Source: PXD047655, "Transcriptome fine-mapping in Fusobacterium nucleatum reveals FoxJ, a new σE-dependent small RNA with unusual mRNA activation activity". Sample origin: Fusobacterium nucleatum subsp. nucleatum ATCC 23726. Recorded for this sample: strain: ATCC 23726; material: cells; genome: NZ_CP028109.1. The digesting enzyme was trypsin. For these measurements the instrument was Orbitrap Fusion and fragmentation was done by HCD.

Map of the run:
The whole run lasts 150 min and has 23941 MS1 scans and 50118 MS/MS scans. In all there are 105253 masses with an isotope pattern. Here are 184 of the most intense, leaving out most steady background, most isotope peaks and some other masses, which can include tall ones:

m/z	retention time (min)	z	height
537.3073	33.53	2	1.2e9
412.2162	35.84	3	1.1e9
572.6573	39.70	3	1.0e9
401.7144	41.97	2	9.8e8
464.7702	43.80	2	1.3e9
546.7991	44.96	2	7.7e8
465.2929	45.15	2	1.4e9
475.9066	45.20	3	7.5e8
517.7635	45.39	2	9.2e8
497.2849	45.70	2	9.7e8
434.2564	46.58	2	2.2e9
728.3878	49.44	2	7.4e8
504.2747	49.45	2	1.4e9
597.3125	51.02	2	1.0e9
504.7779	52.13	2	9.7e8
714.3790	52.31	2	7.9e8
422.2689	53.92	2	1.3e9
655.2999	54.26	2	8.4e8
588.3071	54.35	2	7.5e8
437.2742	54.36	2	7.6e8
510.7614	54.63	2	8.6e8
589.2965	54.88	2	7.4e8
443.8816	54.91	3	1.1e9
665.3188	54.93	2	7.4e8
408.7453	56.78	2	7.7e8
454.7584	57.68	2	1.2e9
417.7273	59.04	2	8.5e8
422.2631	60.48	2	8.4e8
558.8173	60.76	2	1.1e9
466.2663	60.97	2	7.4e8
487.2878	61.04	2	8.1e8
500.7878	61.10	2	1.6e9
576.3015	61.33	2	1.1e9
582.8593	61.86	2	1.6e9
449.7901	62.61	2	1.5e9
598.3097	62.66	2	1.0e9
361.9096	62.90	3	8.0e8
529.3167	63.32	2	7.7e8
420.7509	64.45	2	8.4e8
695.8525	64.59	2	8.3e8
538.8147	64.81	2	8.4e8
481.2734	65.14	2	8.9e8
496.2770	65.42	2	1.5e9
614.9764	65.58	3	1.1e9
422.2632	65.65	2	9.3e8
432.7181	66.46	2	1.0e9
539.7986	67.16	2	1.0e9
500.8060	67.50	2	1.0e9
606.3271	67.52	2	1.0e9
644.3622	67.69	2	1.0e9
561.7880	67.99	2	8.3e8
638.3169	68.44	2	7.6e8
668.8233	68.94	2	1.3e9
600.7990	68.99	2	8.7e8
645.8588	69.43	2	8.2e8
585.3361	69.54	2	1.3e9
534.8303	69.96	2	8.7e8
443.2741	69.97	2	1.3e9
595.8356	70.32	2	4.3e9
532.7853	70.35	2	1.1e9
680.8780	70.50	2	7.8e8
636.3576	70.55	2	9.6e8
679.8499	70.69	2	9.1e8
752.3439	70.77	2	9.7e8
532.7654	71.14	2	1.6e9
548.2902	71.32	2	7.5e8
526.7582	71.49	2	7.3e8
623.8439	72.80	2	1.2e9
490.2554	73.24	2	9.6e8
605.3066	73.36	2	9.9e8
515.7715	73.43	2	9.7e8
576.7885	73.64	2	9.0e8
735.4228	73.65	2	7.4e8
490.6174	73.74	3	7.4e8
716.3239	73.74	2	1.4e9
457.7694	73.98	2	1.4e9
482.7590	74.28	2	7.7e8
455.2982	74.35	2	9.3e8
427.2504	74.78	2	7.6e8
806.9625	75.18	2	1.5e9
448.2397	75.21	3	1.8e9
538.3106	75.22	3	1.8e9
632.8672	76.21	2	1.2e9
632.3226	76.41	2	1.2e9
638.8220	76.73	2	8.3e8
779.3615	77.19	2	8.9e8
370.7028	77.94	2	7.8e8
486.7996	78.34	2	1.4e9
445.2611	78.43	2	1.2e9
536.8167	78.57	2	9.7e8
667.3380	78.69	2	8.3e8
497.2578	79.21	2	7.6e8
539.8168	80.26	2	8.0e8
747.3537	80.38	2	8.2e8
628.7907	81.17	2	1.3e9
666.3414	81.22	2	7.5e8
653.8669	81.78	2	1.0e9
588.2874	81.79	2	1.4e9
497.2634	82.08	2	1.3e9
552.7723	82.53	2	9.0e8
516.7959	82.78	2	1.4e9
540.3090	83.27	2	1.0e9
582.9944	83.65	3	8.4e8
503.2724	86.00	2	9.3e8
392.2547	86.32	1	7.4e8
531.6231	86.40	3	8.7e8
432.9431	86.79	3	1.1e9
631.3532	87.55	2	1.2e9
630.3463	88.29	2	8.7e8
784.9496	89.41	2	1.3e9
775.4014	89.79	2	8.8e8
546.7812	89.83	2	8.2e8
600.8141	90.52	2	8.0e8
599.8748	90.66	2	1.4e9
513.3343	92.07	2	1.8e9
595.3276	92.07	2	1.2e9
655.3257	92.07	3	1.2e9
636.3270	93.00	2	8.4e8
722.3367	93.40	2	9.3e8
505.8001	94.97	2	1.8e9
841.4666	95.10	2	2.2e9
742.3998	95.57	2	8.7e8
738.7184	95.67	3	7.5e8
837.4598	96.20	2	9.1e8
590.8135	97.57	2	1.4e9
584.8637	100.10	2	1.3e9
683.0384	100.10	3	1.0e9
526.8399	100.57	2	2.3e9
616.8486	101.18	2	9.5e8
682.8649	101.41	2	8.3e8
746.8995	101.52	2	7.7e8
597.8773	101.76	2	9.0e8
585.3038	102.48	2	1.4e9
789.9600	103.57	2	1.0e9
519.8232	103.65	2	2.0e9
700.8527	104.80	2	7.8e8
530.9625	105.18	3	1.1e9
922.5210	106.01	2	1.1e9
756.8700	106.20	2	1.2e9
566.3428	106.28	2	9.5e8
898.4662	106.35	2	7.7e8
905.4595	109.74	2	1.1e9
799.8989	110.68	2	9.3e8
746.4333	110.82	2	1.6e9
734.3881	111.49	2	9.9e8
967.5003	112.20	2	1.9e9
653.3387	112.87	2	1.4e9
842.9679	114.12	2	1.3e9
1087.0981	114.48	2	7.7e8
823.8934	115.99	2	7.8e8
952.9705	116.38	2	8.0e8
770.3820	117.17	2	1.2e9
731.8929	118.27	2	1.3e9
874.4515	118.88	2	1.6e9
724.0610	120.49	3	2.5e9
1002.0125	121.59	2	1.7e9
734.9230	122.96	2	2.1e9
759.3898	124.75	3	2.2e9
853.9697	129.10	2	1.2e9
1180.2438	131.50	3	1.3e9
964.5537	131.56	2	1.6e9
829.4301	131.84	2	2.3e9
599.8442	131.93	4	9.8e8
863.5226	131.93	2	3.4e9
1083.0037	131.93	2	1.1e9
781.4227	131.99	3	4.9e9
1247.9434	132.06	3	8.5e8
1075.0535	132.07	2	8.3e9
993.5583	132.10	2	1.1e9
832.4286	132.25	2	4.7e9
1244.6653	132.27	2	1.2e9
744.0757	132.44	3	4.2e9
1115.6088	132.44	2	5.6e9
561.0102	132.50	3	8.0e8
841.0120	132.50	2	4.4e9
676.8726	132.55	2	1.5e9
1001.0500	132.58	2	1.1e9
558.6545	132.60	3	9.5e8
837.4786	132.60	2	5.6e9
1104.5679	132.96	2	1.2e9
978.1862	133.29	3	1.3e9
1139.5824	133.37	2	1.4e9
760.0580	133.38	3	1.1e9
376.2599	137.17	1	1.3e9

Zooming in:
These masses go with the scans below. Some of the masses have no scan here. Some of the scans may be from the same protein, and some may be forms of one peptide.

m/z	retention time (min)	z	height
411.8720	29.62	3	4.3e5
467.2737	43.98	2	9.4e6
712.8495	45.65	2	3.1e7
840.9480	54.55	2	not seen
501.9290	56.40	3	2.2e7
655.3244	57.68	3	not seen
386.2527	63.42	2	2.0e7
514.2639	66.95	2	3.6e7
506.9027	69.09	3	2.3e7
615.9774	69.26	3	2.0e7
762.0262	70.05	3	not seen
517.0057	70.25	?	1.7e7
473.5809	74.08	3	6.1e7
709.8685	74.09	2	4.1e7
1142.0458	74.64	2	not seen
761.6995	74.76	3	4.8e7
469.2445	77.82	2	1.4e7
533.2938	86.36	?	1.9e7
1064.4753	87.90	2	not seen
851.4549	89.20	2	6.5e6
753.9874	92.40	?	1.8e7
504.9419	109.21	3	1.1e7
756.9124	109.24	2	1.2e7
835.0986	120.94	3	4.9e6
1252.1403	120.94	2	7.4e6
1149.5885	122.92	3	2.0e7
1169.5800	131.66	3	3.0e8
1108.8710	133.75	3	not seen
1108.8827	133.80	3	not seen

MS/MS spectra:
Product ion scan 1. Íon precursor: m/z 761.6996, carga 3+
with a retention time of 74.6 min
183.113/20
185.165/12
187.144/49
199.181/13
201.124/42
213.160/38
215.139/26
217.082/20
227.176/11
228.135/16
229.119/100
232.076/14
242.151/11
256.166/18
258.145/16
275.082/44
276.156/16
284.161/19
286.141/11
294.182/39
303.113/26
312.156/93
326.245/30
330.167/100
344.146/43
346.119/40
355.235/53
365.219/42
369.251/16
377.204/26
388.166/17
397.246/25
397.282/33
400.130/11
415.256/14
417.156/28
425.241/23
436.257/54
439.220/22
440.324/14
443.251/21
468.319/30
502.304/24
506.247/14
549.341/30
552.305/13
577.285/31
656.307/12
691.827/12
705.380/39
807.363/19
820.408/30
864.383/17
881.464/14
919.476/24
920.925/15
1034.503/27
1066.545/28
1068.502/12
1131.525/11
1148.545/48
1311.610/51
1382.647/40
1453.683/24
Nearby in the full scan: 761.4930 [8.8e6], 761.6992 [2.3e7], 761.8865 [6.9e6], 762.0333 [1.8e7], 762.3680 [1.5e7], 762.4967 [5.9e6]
Ion assignments:
y2: 276.156
y3: 377.204
y4: 506.247
y5: 577.285
y6: 705.380
y7: 820.408
y8: 919.476
y9: 1034.503
y10: 1148.545
y11: 1311.610
y11^2+: 656.307
y12: 1382.647
y12^2+: 691.827
y13: 1453.683
y14^2+: 807.363
y15^2+: 864.383
y16^2+: 920.925
b2: 229.119
b3: 330.167
b4: 443.251
y2-18: 258.145
y10-17: 1131.525
b3-18: 312.156
b4-18: 425.241
a2: 201.124
a4: 415.256
TI-28 internal: 187.144
II-28 internal: 199.181
TI internal: 215.139
DT internal: 217.082
II internal: 227.176
IN internal: 228.135
C[+57.0215]A internal: 232.076
NC[+57.0215] internal: 275.082
C[+57.0215]AA internal: 303.113
NC[+57.0215]A internal: 346.119
INC[+57.0215] internal: 388.166
NC[+57.0215]AA internal: 417.156
Assignment: IDTIINC[+57.0215]AAYNDVDKAETEK - very high

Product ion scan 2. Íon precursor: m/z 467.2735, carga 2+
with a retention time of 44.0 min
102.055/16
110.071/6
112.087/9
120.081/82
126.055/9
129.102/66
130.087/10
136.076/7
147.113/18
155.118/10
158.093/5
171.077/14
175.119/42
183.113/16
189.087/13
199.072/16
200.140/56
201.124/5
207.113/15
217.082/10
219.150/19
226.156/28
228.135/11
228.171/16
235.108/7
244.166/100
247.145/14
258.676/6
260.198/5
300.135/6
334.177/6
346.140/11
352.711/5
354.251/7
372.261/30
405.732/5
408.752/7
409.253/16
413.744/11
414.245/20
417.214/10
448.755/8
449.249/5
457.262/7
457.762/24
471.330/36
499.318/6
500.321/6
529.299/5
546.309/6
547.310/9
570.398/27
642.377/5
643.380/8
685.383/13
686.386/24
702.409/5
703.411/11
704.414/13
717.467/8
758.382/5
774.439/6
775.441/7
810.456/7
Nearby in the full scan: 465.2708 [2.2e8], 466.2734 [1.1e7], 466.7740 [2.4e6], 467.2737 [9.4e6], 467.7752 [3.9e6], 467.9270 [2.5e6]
Ion assignments:
y1: 147.113
y2: 244.166
y3: 372.261
y4: 471.330
y5: 570.398
y6: 717.467
b2: 217.082
y1-18: 129.102
y1-17: 130.087
y2-18: 226.156
y3-18: 354.251
b2-18: 199.072
b3-18: 346.140
a1: 102.055
a2: 189.087
SFV internal: 334.177
Imm-F: 120.081
Assignment: ESFVVKPK - very high

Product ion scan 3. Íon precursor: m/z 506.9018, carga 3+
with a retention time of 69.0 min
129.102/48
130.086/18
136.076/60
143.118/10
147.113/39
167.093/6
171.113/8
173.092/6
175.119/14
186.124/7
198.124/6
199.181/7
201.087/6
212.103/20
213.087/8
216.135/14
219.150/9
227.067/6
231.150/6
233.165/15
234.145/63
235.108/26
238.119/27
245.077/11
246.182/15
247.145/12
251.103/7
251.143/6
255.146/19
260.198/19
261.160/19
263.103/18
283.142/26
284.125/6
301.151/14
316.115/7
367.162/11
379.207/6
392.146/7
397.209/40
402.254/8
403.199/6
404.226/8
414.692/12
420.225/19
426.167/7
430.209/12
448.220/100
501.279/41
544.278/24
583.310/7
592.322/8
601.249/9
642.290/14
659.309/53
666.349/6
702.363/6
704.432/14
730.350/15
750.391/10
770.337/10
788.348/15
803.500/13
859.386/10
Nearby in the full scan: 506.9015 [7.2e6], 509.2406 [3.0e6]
Ion assignments: no ion series assigned
Assignment: no reliable match
Seems to contain ions of: KGDFPNAEDFYSK, 3+, precursor 506.57. Ions: y1 147.113, b2 186.124, y2 234.145, b3 301.151, y3 397.209, b4 448.220, y4 544.278, b7 730.350, y6 788.348, y7 859.386

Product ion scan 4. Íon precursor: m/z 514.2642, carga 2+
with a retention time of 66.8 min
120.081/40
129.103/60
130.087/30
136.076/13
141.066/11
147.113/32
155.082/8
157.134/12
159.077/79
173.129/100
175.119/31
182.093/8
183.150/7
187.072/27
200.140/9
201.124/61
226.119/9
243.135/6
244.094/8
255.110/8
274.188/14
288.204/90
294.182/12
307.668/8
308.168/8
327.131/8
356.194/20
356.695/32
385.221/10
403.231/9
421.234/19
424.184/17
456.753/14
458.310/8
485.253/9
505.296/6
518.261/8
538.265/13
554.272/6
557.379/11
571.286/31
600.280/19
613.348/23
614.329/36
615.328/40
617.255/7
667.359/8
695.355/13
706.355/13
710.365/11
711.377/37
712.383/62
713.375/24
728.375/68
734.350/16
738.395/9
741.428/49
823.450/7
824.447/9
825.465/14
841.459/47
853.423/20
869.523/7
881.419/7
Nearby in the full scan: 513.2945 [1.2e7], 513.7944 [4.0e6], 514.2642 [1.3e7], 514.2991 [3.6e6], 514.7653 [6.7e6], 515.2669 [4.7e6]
Ion assignments:
y1: 147.113
y2: 294.182
y4: 613.348
y5: 728.375
y6: 841.459
y6^2+: 421.234
y7^2+: 456.753
b2: 187.072
b5: 571.286
b6: 734.350
b7: 881.419
y1-18: 129.103
y1-17: 130.087
y5-18: 710.365
y6-18: 823.450
a2: 159.077
a6: 706.355
a7: 853.423
IDR internal: 385.221
Imm-F: 120.081
Imm-Y: 136.076
Assignment: DAIDRYFK - very high

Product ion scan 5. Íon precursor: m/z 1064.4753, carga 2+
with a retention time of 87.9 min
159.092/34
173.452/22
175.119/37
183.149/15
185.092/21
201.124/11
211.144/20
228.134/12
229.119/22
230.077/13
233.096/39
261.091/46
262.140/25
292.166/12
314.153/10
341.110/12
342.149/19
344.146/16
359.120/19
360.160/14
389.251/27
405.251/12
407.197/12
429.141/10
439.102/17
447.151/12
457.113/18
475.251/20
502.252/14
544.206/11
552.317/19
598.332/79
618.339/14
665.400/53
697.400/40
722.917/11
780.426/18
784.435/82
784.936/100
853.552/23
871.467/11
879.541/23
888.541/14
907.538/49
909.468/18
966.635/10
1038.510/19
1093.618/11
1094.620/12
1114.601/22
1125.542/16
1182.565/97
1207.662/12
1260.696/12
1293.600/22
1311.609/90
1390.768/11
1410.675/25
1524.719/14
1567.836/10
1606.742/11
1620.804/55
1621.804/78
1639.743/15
Ion assignments:
y1: 175.119
y3: 389.251
y4: 552.317
y5: 665.400
y6: 780.426
y7: 909.468
y8: 1038.510
y9: 1125.542
y10: 1182.565
y11: 1311.609
y12: 1410.675
y13: 1524.719
y14: 1639.743
b2: 261.091
b3: 360.160
y11-18: 1293.600
b3-18: 342.149
a2: 233.096
EDN-18 internal: 341.110
VED internal: 344.146
EDN internal: 359.120
Assignment: EMVEDNVEGSEEDLYTLR - very high

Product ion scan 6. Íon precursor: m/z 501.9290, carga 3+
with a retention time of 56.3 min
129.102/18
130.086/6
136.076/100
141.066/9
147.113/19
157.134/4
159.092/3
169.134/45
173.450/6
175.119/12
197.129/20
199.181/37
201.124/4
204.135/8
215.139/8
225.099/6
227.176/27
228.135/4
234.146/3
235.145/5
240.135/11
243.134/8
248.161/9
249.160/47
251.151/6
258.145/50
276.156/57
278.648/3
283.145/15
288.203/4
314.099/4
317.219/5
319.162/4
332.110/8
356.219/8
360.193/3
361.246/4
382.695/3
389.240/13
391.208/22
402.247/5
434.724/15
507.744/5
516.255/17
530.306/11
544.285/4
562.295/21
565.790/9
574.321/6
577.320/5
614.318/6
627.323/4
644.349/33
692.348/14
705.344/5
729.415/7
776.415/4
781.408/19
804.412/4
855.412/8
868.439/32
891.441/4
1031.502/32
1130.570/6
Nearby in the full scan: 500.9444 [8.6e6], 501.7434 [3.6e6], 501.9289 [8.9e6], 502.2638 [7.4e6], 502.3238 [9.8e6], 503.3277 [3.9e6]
Ion assignments:
y1: 175.119
y2: 288.203
y3: 402.247
y4: 530.306
y5: 644.349
y6: 781.408
y6^2+: 391.208
y7: 868.439
y7^2+: 434.724
y8: 1031.502
y8^2+: 516.255
y9: 1130.570
y9^2+: 565.790
y10^2+: 614.318
y5-17: 627.323
y6-17^2+: 382.695
y8-17^2+: 507.744
a2: 249.160
PV-28 internal: 169.134
PV internal: 197.129
SH internal: 225.099
NI internal: 228.135
PVY internal: 360.193
Imm-Y: 136.076
Assignment: YLPVYSHNQNIR - very high

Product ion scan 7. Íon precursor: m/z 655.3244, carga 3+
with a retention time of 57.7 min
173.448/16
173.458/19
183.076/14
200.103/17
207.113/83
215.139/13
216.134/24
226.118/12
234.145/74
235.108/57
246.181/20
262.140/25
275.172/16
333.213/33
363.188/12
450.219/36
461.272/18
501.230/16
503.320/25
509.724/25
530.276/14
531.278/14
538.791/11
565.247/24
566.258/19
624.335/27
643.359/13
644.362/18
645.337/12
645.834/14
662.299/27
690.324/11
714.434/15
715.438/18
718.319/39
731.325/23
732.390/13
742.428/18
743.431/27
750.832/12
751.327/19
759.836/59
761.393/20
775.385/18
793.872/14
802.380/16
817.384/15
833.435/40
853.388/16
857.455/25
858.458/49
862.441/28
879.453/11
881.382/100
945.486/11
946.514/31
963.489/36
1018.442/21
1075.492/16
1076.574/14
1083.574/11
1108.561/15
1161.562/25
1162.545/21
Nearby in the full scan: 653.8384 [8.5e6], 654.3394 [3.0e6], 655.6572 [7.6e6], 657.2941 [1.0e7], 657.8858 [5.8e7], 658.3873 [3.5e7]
Ion assignments:
y2: 234.145
y3: 333.213
y5: 503.320
y7: 732.390
y8: 833.435
y9: 946.514
y10: 1083.574
b7: 718.319
b8: 881.382
b9: 1018.442
b9^2+: 509.724
b13^2+: 731.325
b14^2+: 759.836
y2-18: 216.134
y4-17^2+: 215.139
b14-18^2+: 750.832
b14-17^2+: 751.327
a7: 690.324
a8: 853.388
Assignment: KGC[+57.0215]ESGVYHLTNDGIVSK - very high

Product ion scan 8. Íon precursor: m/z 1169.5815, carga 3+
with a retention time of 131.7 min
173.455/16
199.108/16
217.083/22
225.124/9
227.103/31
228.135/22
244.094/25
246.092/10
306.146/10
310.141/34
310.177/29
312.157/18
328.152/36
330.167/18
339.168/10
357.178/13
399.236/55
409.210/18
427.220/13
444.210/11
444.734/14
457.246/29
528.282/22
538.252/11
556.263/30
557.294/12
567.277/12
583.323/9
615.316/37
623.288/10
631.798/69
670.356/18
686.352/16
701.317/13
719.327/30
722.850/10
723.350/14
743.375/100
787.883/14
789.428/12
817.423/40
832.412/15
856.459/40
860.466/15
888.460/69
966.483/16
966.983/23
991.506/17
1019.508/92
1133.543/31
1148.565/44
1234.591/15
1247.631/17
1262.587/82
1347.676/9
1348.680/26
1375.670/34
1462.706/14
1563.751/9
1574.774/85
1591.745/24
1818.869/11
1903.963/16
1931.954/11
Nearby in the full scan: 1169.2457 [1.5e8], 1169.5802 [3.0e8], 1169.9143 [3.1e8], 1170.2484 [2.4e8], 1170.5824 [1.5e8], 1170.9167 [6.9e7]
Ion assignments:
y2: 310.177
y3: 457.246
y4: 528.282
y5: 615.316
y6: 686.352
y7: 743.375
y8: 856.459
y10: 1148.565
y11: 1247.631
y12: 1348.680
y14: 1574.774
b3: 399.236
b5: 583.323
b6: 670.356
b7: 817.423
b7^2+: 409.210
b8: 888.460
b8^2+: 444.734
b9: 1019.508
b10: 1133.543
b10^2+: 567.277
b11: 1262.587
b11^2+: 631.798
b12: 1375.670
b13: 1462.706
b14: 1591.745
b16: 1818.869
b17: 1931.954
b17^2+: 966.483
b11-17^2+: 623.288
b13-18^2+: 722.850
a7: 789.428
a8: 860.466
a9: 991.506
a11: 1234.591
a12: 1347.676
a14: 1563.751
a17: 1903.963
EP-28 internal: 199.108
SE internal: 217.083
EP internal: 227.103
LN internal: 228.135
NE internal: 244.094
MN internal: 246.092
SFA internal: 306.146
PET-18 internal: 310.141
ELS-18 internal: 312.157
PET internal: 328.152
ELS internal: 330.167
NEL-18 internal: 339.168
NEL internal: 357.178
LEPS internal: 427.220
NELS internal: 444.210
PETVE internal: 556.263
PETVEY internal: 719.327
b13-18^2+ isotope: 723.350
b17^2+ isotope: 966.983
Assignment: RLEPSSFAMNELSELNLPETVEYIGASAFYK picked at isotope +1 - high

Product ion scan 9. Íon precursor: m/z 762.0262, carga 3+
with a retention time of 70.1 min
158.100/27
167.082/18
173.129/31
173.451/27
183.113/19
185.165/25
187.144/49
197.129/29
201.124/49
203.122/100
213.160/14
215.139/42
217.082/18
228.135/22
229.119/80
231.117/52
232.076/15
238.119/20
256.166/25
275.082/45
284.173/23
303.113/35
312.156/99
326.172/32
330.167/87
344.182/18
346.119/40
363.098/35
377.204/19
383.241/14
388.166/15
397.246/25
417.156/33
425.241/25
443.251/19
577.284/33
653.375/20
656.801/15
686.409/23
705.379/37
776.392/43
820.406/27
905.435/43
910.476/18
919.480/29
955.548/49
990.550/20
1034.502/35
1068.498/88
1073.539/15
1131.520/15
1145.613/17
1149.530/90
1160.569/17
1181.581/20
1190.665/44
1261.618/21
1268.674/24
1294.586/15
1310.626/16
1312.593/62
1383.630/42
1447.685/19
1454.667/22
Relative to scan 1, the neutral mass is about 0.98 Da heavier. Recurring here: scan 1's b3, b4, y3, y5, y6, y7, y8 and y9. Moved by the same mass, divided by the ion's charge: scan 1's y10 to 1149.530, y11 to 1312.593, y11^2+ to 656.801, y12 to 1383.630, y13 to 1454.667.
Ion assignments:
y3: 377.204
y5: 577.284
y6: 705.379
y7: 820.406
y8: 919.480
y9: 1034.502
y10: 1149.530
y11: 1312.593
y11^2+: 656.801
y12: 1383.630
y13: 1454.667
b2: 229.119
b3: 330.167
b4: 443.251
y10-18: 1131.520
y11-18: 1294.586
b3-18: 312.156
b4-18: 425.241
a2: 201.124
C[+57.0215]AA internal: 303.113
NC[+57.0215]A internal: 346.119
INC[+57.0215] internal: 388.166
NC[+57.0215]AA internal: 417.156
Assignment: IDTIINC[+57.0215]AAYN[+0.9840]DVDKAETEK - very high

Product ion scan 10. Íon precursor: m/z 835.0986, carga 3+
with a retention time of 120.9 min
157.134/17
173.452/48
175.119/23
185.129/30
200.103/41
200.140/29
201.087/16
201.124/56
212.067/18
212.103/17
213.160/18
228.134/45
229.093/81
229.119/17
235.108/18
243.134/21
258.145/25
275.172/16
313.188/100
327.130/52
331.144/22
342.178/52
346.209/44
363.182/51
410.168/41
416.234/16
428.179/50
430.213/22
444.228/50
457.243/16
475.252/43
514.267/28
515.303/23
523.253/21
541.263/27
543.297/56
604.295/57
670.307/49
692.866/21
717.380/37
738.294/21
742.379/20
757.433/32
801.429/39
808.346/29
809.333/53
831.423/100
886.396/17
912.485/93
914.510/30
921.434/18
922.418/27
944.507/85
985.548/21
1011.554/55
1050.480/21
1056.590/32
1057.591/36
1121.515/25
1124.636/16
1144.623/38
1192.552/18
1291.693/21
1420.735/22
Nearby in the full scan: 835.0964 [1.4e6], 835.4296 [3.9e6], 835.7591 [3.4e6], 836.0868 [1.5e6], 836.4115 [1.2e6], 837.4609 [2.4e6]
Ion assignments:
y2: 275.172
y3: 346.209
y4: 475.252
y5: 604.295
y6: 717.380
y7: 831.423
y8: 944.507
y9: 1057.591
y10: 1144.623
y11: 1291.693
y12: 1420.735
b2: 185.129
b3: 313.188
b4: 444.228
b5: 543.297
y2-17: 258.145
y4-18: 457.243
a2: 157.134
a4: 416.234
a5: 515.303
PND internal: 327.130
AQM internal: 331.144
PNDT internal: 428.179
AQMV internal: 430.213
PNDTI internal: 541.263
PNDTIE internal: 670.307
Assignment: LAQMVPNDTIEFSLINIEEAQK - very high

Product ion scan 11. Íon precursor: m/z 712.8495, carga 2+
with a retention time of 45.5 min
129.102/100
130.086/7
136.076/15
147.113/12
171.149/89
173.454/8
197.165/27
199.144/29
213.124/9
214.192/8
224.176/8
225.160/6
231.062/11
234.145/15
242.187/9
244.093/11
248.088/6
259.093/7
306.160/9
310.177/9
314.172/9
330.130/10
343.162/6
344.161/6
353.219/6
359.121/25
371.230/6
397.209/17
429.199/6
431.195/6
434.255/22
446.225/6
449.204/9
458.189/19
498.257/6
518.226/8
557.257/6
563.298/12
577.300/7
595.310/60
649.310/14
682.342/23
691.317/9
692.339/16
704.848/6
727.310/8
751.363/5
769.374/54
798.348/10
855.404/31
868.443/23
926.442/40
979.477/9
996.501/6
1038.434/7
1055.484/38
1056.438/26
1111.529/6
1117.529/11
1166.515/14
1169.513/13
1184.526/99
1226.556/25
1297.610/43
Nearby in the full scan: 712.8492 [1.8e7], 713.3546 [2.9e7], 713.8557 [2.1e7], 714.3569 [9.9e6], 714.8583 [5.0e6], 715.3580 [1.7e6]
Ion assignments:
y1: 147.113
y2: 234.145
y3: 397.209
y4: 498.257
y5: 595.310
y6: 682.342
y7: 769.374
y8: 868.443
y9: 996.501
y10: 1111.529
y11: 1226.556
b2: 199.144
b3: 314.172
b4: 429.199
b5: 557.257
y1-18: 129.102
y1-17: 130.086
y5-18: 577.300
y7-18: 751.363
y9-17: 979.477
a2: 171.149
VDD internal: 330.130
DQV internal: 343.162
DDQ internal: 359.121
SPTY internal: 449.204
VDDQ internal: 458.189
Imm-Y: 136.076
Assignment: VVDDQVSSPTYSK - very high
Probable second peptide in the scan: KIEEAYEEMRK, 2+, precursor 713.36. Ions: b2 242.187, b3 371.230, y3 434.255, y4 563.298, y5 692.339, y6 855.404, y7 926.442, y8 1055.484, y9 1184.526, y10 1297.610

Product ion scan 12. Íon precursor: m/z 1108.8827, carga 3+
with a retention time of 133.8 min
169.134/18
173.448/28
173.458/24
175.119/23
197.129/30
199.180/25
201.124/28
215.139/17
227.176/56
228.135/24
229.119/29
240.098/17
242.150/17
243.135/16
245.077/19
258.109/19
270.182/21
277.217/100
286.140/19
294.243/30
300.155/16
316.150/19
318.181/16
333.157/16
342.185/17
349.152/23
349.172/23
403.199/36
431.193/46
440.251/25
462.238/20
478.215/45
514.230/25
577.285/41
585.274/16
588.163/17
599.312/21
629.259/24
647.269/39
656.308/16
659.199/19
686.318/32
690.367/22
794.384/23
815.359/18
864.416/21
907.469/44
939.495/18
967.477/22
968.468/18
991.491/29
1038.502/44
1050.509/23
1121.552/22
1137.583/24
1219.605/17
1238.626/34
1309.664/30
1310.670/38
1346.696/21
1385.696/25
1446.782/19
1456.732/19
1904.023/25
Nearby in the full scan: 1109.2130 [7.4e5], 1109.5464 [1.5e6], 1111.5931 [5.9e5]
Ion assignments:
y3: 349.172
y4: 478.215
y5: 577.285
y6: 690.367
y8: 967.477
y9: 1038.502
y10: 1137.583
y11: 1238.626
y12: 1385.696
y13: 1456.732
b4: 462.238
b7: 794.384
b8: 907.469
VES internal: 316.150
FGI internal: 318.181
QFG internal: 333.157
GYQ internal: 349.152
PVSGV internal: 440.251
Assignment: IGYQQFGIPVSGVMDEFAFTVANYLVESDK - high

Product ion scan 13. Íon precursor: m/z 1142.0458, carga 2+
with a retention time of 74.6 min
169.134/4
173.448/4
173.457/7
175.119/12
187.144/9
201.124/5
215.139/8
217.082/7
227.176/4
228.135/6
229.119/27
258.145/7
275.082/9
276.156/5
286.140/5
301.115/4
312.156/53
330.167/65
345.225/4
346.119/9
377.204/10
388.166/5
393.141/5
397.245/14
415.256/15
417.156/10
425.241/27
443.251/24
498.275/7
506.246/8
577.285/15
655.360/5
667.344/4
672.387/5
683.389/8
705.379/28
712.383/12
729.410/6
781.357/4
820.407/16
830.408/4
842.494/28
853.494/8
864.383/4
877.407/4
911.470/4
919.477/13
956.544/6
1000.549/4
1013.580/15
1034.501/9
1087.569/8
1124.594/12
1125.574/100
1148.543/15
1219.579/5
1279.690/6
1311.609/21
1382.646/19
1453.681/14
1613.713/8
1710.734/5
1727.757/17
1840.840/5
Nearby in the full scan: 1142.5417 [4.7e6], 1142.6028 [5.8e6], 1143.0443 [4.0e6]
The same neutral mass as scan 1, in a different charge state and at about the same time. The peaks in common include that scan's y7, y8, y9, y10, y11, y12, y13 and y15^2+.
Ion assignments:
y2: 276.156
y3: 377.204
y4: 506.246
y5: 577.285
y6: 705.379
y7: 820.407
y8: 919.477
y9: 1034.501
y10: 1148.543
y11: 1311.609
y12: 1382.646
y13: 1453.681
y14: 1613.713
y15: 1727.757
y15^2+: 864.383
y16: 1840.840
b2: 229.119
b3: 330.167
b4: 443.251
b7: 830.408
y2-18: 258.145
y15-17: 1710.734
b3-18: 312.156
b4-18: 425.241
a2: 201.124
a4: 415.256
TI-28 internal: 187.144
TI internal: 215.139
DT internal: 217.082
II internal: 227.176
IN internal: 228.135
NC[+57.0215] internal: 275.082
NC[+57.0215]A internal: 346.119
INC[+57.0215] internal: 388.166
YND internal: 393.141
NC[+57.0215]AA internal: 417.156
Assignment: IDTIINC[+57.0215]AAYNDVDKAETEK - very high

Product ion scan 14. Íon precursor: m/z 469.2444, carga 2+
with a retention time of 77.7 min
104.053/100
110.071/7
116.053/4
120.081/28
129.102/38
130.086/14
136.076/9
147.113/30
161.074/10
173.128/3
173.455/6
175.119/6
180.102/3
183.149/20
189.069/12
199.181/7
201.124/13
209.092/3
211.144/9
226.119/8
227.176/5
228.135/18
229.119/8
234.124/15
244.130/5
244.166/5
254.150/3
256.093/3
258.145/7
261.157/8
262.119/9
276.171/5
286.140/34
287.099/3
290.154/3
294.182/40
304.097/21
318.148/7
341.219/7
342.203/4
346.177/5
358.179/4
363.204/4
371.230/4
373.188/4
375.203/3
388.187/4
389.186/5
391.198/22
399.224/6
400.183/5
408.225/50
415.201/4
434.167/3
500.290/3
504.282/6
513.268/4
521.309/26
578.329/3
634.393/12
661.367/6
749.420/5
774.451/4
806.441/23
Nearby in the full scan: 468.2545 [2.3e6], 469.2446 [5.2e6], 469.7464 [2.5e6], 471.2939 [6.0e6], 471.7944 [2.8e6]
Ion assignments:
y1: 147.113
y2: 294.182
y3: 408.225
y4: 521.309
y4^2+: 261.157
y5: 634.393
y6: 749.420
y7: 806.441
b2: 189.069
b3: 304.097
y1-18: 129.102
y1-17: 130.086
y2-18: 276.171
y3-17: 391.198
y4-17: 504.282
a2: 161.074
II-28 internal: 199.181
DI-28 internal: 201.124
II internal: 227.176
IN internal: 228.135
DI internal: 229.119
NF-28 internal: 234.124
NF internal: 262.119
GDI internal: 286.140
IIN internal: 341.219
DII internal: 342.203
INF internal: 375.203
GDII internal: 399.224
Imm-M: 104.053
Imm-F: 120.081
Assignment: MGDIINFK - very high

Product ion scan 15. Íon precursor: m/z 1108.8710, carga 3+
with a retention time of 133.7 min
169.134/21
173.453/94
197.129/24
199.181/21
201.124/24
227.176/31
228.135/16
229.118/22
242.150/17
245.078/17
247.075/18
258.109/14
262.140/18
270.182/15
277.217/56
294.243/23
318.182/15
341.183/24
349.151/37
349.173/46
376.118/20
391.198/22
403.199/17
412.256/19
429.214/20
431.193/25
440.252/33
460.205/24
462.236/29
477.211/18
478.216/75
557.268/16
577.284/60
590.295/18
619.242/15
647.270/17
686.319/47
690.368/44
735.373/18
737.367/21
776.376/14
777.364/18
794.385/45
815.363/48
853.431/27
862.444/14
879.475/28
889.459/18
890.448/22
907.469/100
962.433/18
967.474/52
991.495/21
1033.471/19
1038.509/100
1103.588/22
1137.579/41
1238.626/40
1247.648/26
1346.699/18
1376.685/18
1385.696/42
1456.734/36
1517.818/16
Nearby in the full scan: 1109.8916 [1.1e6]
The same precursor as scan 12 and at about the same time. Shared peaks include that scan's y5, y6, y8, y9, y10, y11, y12 and y13.
Ion assignments:
y2: 262.140
y3: 349.173
y4: 478.216
y5: 577.284
y6: 690.368
y7: 853.431
y8: 967.474
y9: 1038.509
y10: 1137.579
y11: 1238.626
y12: 1385.696
y13: 1456.734
b4: 462.236
b5: 590.295
b6: 737.367
b7: 794.385
b8: 907.469
b10: 1103.588
b12: 1247.648
y4-18: 460.205
b7-18: 776.376
b7-17: 777.364
b8-18: 889.459
b8-17: 890.448
a8: 879.475
PV-28 internal: 169.134
PV internal: 197.129
TV internal: 201.124
VE internal: 229.118
DE internal: 245.078
MD internal: 247.075
FGI internal: 318.182
PVSG internal: 341.183
GYQ internal: 349.151
MDE internal: 376.118
NYL internal: 391.198
PVSGV internal: 440.252
GYQQ internal: 477.211
Assignment: IGYQQFGIPVSGVMDEFAFTVANYLVESDK - high

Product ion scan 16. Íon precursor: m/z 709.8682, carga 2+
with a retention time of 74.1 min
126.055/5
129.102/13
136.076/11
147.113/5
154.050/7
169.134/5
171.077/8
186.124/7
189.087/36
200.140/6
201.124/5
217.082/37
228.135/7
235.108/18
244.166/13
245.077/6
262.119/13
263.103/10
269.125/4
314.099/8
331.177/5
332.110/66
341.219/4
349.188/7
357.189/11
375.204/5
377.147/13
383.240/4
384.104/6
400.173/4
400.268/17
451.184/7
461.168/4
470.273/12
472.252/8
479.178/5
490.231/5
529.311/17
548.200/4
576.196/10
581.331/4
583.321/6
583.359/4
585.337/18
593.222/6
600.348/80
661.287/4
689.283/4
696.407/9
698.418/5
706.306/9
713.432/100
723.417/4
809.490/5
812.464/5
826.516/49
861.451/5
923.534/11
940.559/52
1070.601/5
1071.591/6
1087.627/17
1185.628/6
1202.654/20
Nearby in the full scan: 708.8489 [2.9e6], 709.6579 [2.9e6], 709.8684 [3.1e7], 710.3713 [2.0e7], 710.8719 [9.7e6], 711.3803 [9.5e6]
Ion assignments:
y1: 147.113
y2: 244.166
y3: 400.268
y4: 529.311
y5: 600.348
y6: 713.432
y7: 826.516
y8: 940.559
y9: 1087.627
y10: 1202.654
b2: 217.082
b3: 332.110
b4: 479.178
b5: 593.222
b6: 706.306
y1-18: 129.102
y3-17: 383.240
y5-17: 583.321
y6-17: 696.407
y7-17: 809.490
y8-17: 923.534
y9-17: 1070.601
y10-17: 1185.628
b3-18: 314.099
b4-18: 461.168
b5-17: 576.196
b6-17: 689.283
a2: 189.087
a4: 451.184
NL-28 internal: 200.140
NL internal: 228.135
DF-28 internal: 235.108
ED internal: 245.077
FN internal: 262.119
DF internal: 263.103
NLL internal: 341.219
AER internal: 357.189
FNL internal: 375.204
DFN internal: 377.147
LAER internal: 470.273
DFNL internal: 490.231
Assignment: SEDFNLLAERPK - very high

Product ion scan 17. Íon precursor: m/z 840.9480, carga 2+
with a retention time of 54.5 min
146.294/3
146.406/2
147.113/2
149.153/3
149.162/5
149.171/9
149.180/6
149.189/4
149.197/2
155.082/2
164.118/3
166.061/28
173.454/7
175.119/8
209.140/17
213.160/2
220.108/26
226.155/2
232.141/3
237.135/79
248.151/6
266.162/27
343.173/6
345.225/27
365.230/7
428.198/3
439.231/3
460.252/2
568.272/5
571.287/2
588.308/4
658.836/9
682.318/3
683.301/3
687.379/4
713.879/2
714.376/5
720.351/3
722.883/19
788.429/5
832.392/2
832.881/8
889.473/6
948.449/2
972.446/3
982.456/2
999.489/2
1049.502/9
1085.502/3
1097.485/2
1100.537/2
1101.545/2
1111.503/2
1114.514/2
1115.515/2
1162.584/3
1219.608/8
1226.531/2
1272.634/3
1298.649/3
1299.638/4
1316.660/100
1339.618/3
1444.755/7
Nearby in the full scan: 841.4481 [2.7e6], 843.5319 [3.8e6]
Ion assignments:
y1: 175.119
y2: 232.141
y3: 345.225
y4: 460.252
y5: 588.308
y6: 687.379
y7: 788.429
y8: 889.473
y9: 1049.502
y10: 1162.584
y11: 1219.608
y12: 1316.660
y12^2+: 658.836
y13: 1444.755
y13^2+: 722.883
b2: 237.135
b3: 365.230
y5-17: 571.287
y12-18: 1298.649
y12-17: 1299.638
y13-18^2+: 713.879
y13-17^2+: 714.376
a2: 209.140
PG internal: 155.082
KP internal: 226.155
HK internal: 266.162
PGLC[+57.0215] internal: 428.198
Assignment: VHKPGLC[+57.0215]TTVQDIGR - very high

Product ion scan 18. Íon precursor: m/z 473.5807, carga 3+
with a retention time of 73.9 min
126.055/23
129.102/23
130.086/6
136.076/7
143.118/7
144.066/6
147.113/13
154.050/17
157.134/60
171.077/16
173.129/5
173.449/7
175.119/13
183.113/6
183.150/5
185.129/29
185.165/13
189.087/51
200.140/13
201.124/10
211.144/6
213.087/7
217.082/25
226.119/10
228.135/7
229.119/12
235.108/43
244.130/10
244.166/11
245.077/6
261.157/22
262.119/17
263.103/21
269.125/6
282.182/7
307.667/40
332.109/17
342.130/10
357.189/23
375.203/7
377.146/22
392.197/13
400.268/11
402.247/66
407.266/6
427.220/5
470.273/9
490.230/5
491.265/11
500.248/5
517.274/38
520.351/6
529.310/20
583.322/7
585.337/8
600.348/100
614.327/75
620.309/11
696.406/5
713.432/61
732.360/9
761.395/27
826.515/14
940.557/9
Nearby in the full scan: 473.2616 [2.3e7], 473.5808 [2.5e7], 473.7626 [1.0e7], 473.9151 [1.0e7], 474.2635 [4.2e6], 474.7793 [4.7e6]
Same neutral mass as scan 16, in a different charge state and at about the same time. Recurring here: scan 16's y1, y2, y3, y4, y5, y6, y7 and y8.
Ion assignments:
y1: 147.113
y2: 244.166
y3: 400.268
y4: 529.310
y5: 600.348
y6: 713.432
y7: 826.515
y8: 940.557
b2: 217.082
b3: 332.109
y1-18: 129.102
y1-17: 130.086
y5-17: 583.322
y6-17: 696.406
a2: 189.087
AER internal: 357.189
FNL internal: 375.203
DFN internal: 377.146
LAER internal: 470.273
DFNL internal: 490.230
Assignment: SEDFNLLAERPK - very high

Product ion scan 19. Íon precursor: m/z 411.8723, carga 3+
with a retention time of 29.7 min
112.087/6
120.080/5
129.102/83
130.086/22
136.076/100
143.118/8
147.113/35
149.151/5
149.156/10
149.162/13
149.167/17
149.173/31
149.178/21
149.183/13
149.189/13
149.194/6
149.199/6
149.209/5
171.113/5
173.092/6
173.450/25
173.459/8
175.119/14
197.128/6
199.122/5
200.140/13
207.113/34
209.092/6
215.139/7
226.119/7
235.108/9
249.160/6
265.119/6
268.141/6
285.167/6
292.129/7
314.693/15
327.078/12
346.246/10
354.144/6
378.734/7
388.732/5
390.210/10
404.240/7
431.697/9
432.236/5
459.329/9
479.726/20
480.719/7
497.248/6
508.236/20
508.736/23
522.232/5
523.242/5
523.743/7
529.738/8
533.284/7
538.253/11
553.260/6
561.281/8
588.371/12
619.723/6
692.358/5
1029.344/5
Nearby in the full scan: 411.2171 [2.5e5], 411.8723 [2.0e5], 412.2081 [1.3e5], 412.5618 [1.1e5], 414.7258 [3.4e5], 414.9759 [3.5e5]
Ion assignments: no ion series assigned
Assignment: no peptide assigned

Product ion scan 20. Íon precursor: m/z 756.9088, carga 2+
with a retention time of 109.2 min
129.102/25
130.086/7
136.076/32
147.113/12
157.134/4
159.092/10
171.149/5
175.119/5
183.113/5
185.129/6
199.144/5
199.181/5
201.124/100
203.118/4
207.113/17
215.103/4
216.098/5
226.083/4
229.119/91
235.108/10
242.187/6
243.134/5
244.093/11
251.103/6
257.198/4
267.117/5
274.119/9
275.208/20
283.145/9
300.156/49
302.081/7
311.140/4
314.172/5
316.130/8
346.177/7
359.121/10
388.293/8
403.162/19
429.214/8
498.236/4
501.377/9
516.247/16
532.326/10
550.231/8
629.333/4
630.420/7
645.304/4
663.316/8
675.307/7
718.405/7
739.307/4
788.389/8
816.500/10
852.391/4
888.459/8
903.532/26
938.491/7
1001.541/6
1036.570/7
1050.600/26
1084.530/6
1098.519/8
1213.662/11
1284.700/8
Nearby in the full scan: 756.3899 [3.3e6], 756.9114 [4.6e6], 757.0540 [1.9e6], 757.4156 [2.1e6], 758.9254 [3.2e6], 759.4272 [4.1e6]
Ion assignments:
y1: 147.113
y2: 275.208
y3: 388.293
y4: 501.377
y5: 630.420
y6: 816.500
y7: 903.532
y8: 1050.600
y9: 1213.662
y10: 1284.700
b2: 229.119
b3: 300.156
y1-18: 129.102
y1-17: 130.086
y2-18: 257.198
a2: 201.124
LA-28 internal: 157.134
LA internal: 185.129
AY-28 internal: 207.113
AY internal: 235.108
IK internal: 242.187
EL internal: 243.134
SW internal: 274.119
YF-28 internal: 283.145
YF internal: 311.140
WE internal: 316.130
SWE internal: 403.162
WEL internal: 429.214
SWEL internal: 516.247
FSWE internal: 550.231
Imm-Y: 136.076
Imm-W: 159.092
Assignment: DLAYFSWELIKK - very high

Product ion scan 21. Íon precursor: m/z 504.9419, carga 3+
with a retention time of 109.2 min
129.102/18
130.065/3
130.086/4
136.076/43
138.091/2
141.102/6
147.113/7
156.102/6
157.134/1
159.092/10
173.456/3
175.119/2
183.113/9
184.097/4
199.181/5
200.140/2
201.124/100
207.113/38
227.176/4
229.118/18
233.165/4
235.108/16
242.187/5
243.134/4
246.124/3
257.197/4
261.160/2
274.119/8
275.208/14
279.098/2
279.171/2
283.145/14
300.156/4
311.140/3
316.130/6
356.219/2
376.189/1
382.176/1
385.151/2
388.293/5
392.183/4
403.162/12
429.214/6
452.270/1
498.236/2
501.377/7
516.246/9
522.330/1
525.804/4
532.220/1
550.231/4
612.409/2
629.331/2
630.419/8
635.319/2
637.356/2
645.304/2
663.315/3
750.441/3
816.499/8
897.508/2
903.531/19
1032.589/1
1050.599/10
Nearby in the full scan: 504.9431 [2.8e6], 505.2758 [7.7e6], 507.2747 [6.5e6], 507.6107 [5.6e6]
Same neutral mass as scan 20, at another charge and at about the same time. Recurring here: that scan's y1, y2, y3, y4, y5, y6, y7 and y8.
Ion assignments:
y1: 147.113
y2: 275.208
y3: 388.293
y4: 501.377
y5: 630.419
y6: 816.499
y7: 903.531
y7^2+: 452.270
y8: 1050.599
y8^2+: 525.804
b2: 229.118
b3: 300.156
y1-18: 129.102
y1-17: 130.086
y2-18: 257.197
y5-18: 612.409
y8-18: 1032.589
a2: 201.124
LI-28 internal: 199.181
AY-28 internal: 207.113
LI internal: 227.176
AY internal: 235.108
IK internal: 242.187
EL internal: 243.134
SW-28 internal: 246.124
SW internal: 274.119
YF-28 internal: 283.145
YF internal: 311.140
WE internal: 316.130
ELI internal: 356.219
AYF internal: 382.176
SWE-18 internal: 385.151
SWE internal: 403.162
WEL internal: 429.214
SWEL internal: 516.246
FSWE internal: 550.231
Imm-Y: 136.076
Imm-W: 159.092
Assignment: DLAYFSWELIKK - very high

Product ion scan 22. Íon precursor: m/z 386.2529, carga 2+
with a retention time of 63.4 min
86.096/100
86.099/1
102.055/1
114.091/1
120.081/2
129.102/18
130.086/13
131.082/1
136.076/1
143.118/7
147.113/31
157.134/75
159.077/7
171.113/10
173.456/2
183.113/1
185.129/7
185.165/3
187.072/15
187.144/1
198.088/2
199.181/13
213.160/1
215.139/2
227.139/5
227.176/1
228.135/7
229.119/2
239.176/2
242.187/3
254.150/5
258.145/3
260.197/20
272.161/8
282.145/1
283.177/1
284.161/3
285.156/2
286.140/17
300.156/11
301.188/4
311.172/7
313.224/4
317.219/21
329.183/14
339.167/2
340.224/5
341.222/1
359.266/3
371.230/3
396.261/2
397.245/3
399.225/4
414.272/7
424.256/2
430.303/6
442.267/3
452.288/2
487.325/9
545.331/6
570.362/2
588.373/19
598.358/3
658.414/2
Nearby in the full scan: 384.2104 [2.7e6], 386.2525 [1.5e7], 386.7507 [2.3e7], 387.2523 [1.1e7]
Ion assignments:
y1: 147.113
y2: 260.197
y3: 359.266
y5: 545.331
y6: 658.414
b2: 227.176
y1-18: 129.102
y1-17: 130.086
y2-18: 242.187
a2: 199.181
LGE-18 internal: 282.145
GEV internal: 286.140
LGE internal: 300.156
LGEV internal: 399.225
Imm-L/I: 86.096
Imm-E: 102.055
Assignment: LLGEVIK - high

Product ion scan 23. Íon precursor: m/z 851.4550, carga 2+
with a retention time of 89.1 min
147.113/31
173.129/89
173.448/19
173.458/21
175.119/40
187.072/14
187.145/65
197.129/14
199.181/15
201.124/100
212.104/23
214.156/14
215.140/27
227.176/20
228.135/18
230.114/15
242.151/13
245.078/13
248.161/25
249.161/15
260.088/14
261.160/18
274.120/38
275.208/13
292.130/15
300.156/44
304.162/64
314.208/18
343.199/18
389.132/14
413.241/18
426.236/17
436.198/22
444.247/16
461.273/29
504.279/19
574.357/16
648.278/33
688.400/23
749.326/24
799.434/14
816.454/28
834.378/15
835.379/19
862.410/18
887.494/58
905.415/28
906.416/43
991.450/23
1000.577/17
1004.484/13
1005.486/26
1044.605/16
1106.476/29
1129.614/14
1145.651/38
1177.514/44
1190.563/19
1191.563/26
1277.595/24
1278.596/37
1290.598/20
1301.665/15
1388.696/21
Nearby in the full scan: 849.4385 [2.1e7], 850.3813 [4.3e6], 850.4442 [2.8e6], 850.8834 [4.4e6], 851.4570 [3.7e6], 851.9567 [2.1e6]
Ion assignments:
y1: 147.113
y2: 248.161
y4: 461.273
y5: 574.357
y6: 688.400
y7: 816.454
y8: 887.494
y8^2+: 444.247
y9: 1000.577
y10: 1129.614
y12: 1301.665
y13: 1388.696
b2: 201.124
b3: 314.208
y7-17: 799.434
a2: 173.129
SGD internal: 260.088
SGDE internal: 389.132
Assignment: SLLSGDEIAQNLNVTK - very high
Probable second peptide in the scan: GSFMSGQVAAMVNDER, 2+, precursor 849.88. Ions: y1 175.119, b3 292.130, y2 304.162, y7 834.378, y8 905.415, y9 1004.484

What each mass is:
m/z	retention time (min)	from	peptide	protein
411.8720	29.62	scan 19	not assigned	-
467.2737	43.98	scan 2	ESFVVKPK	Biotin-dependent carboxylase domain protein (D5RD98)
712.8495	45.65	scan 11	VVDDQVSSPTYSK	rfbD
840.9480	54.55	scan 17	VHKPGLC[+57.0215]TTVQDIGR	Biotin-dependent carboxylase domain protein (D5RD98)
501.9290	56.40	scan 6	YLPVYSHNQNIR	Biotin-dependent carboxylase domain protein (D5RD98)
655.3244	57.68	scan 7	KGC[+57.0215]ESGVYHLTNDGIVSK	rfbD
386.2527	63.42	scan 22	LLGEVIK	Biotin-dependent carboxylase domain protein (D5RD98)
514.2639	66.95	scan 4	DAIDRYFK	rfbD
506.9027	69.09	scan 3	not assigned	-
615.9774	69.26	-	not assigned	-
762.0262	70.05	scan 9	IDTIINC[+57.0215]AAYN[+0.9840]DVDKAETEK	rfbD
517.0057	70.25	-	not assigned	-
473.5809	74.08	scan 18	SEDFNLLAERPK	rfbD
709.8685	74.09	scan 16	SEDFNLLAERPK	rfbD
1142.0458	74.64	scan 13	IDTIINC[+57.0215]AAYNDVDKAETEK	rfbD
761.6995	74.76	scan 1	IDTIINC[+57.0215]AAYNDVDKAETEK	rfbD
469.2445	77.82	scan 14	MGDIINFK	Biotin-dependent carboxylase domain protein (D5RD98)
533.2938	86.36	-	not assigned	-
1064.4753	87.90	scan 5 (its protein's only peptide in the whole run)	EMVEDNVEGSEEDLYTLR	Na+/H+ antiporter family protein (D5RCR7) (rests on one peptide)
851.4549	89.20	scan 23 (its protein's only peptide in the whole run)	SLLSGDEIAQNLNVTK	CBS domain protein (D5RDT9) (rests on one peptide)
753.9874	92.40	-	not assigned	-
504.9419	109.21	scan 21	DLAYFSWELIKK	rfbD
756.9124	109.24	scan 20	DLAYFSWELIKK	rfbD
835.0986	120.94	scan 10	LAQMVPNDTIEFSLINIEEAQK	Biotin-dependent carboxylase domain protein (D5RD98)
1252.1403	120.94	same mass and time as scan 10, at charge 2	LAQMVPNDTIEFSLINIEEAQK	Biotin-dependent carboxylase domain protein (D5RD98)
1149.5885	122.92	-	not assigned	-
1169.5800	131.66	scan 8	RLEPSSFAMNELSELNLPETVEYIGASAFYK picked at isotope +1	Leucine-rich repeat domain-containing protein (D5RC18)
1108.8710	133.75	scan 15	IGYQQFGIPVSGVMDEFAFTVANYLVESDK	Biotin-dependent carboxylase domain protein (D5RD98)
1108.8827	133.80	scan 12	IGYQQFGIPVSGVMDEFAFTVANYLVESDK	Biotin-dependent carboxylase domain protein (D5RD98)

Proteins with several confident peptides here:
- Scans 1, 4, 7, 9, 11, 13, 16, 18, 20 and 21: 6 peptides of dTDP-4-dehydrorhamnose reductase (rfbD, D5RFH7). These scans cover residues 55-74, 191-232, 254-265 and 287-294 of its 307 residues.
- Scans 2, 6, 10, 12, 14, 15, 17 and 22: 7 peptides of Biotin-dependent carboxylase domain protein (HMPREF0397_1183, D5RD98). These scans cover residues 6-50, 148-155, 170-181, 217-223, 275-296 and 310-317 of its 336 residues.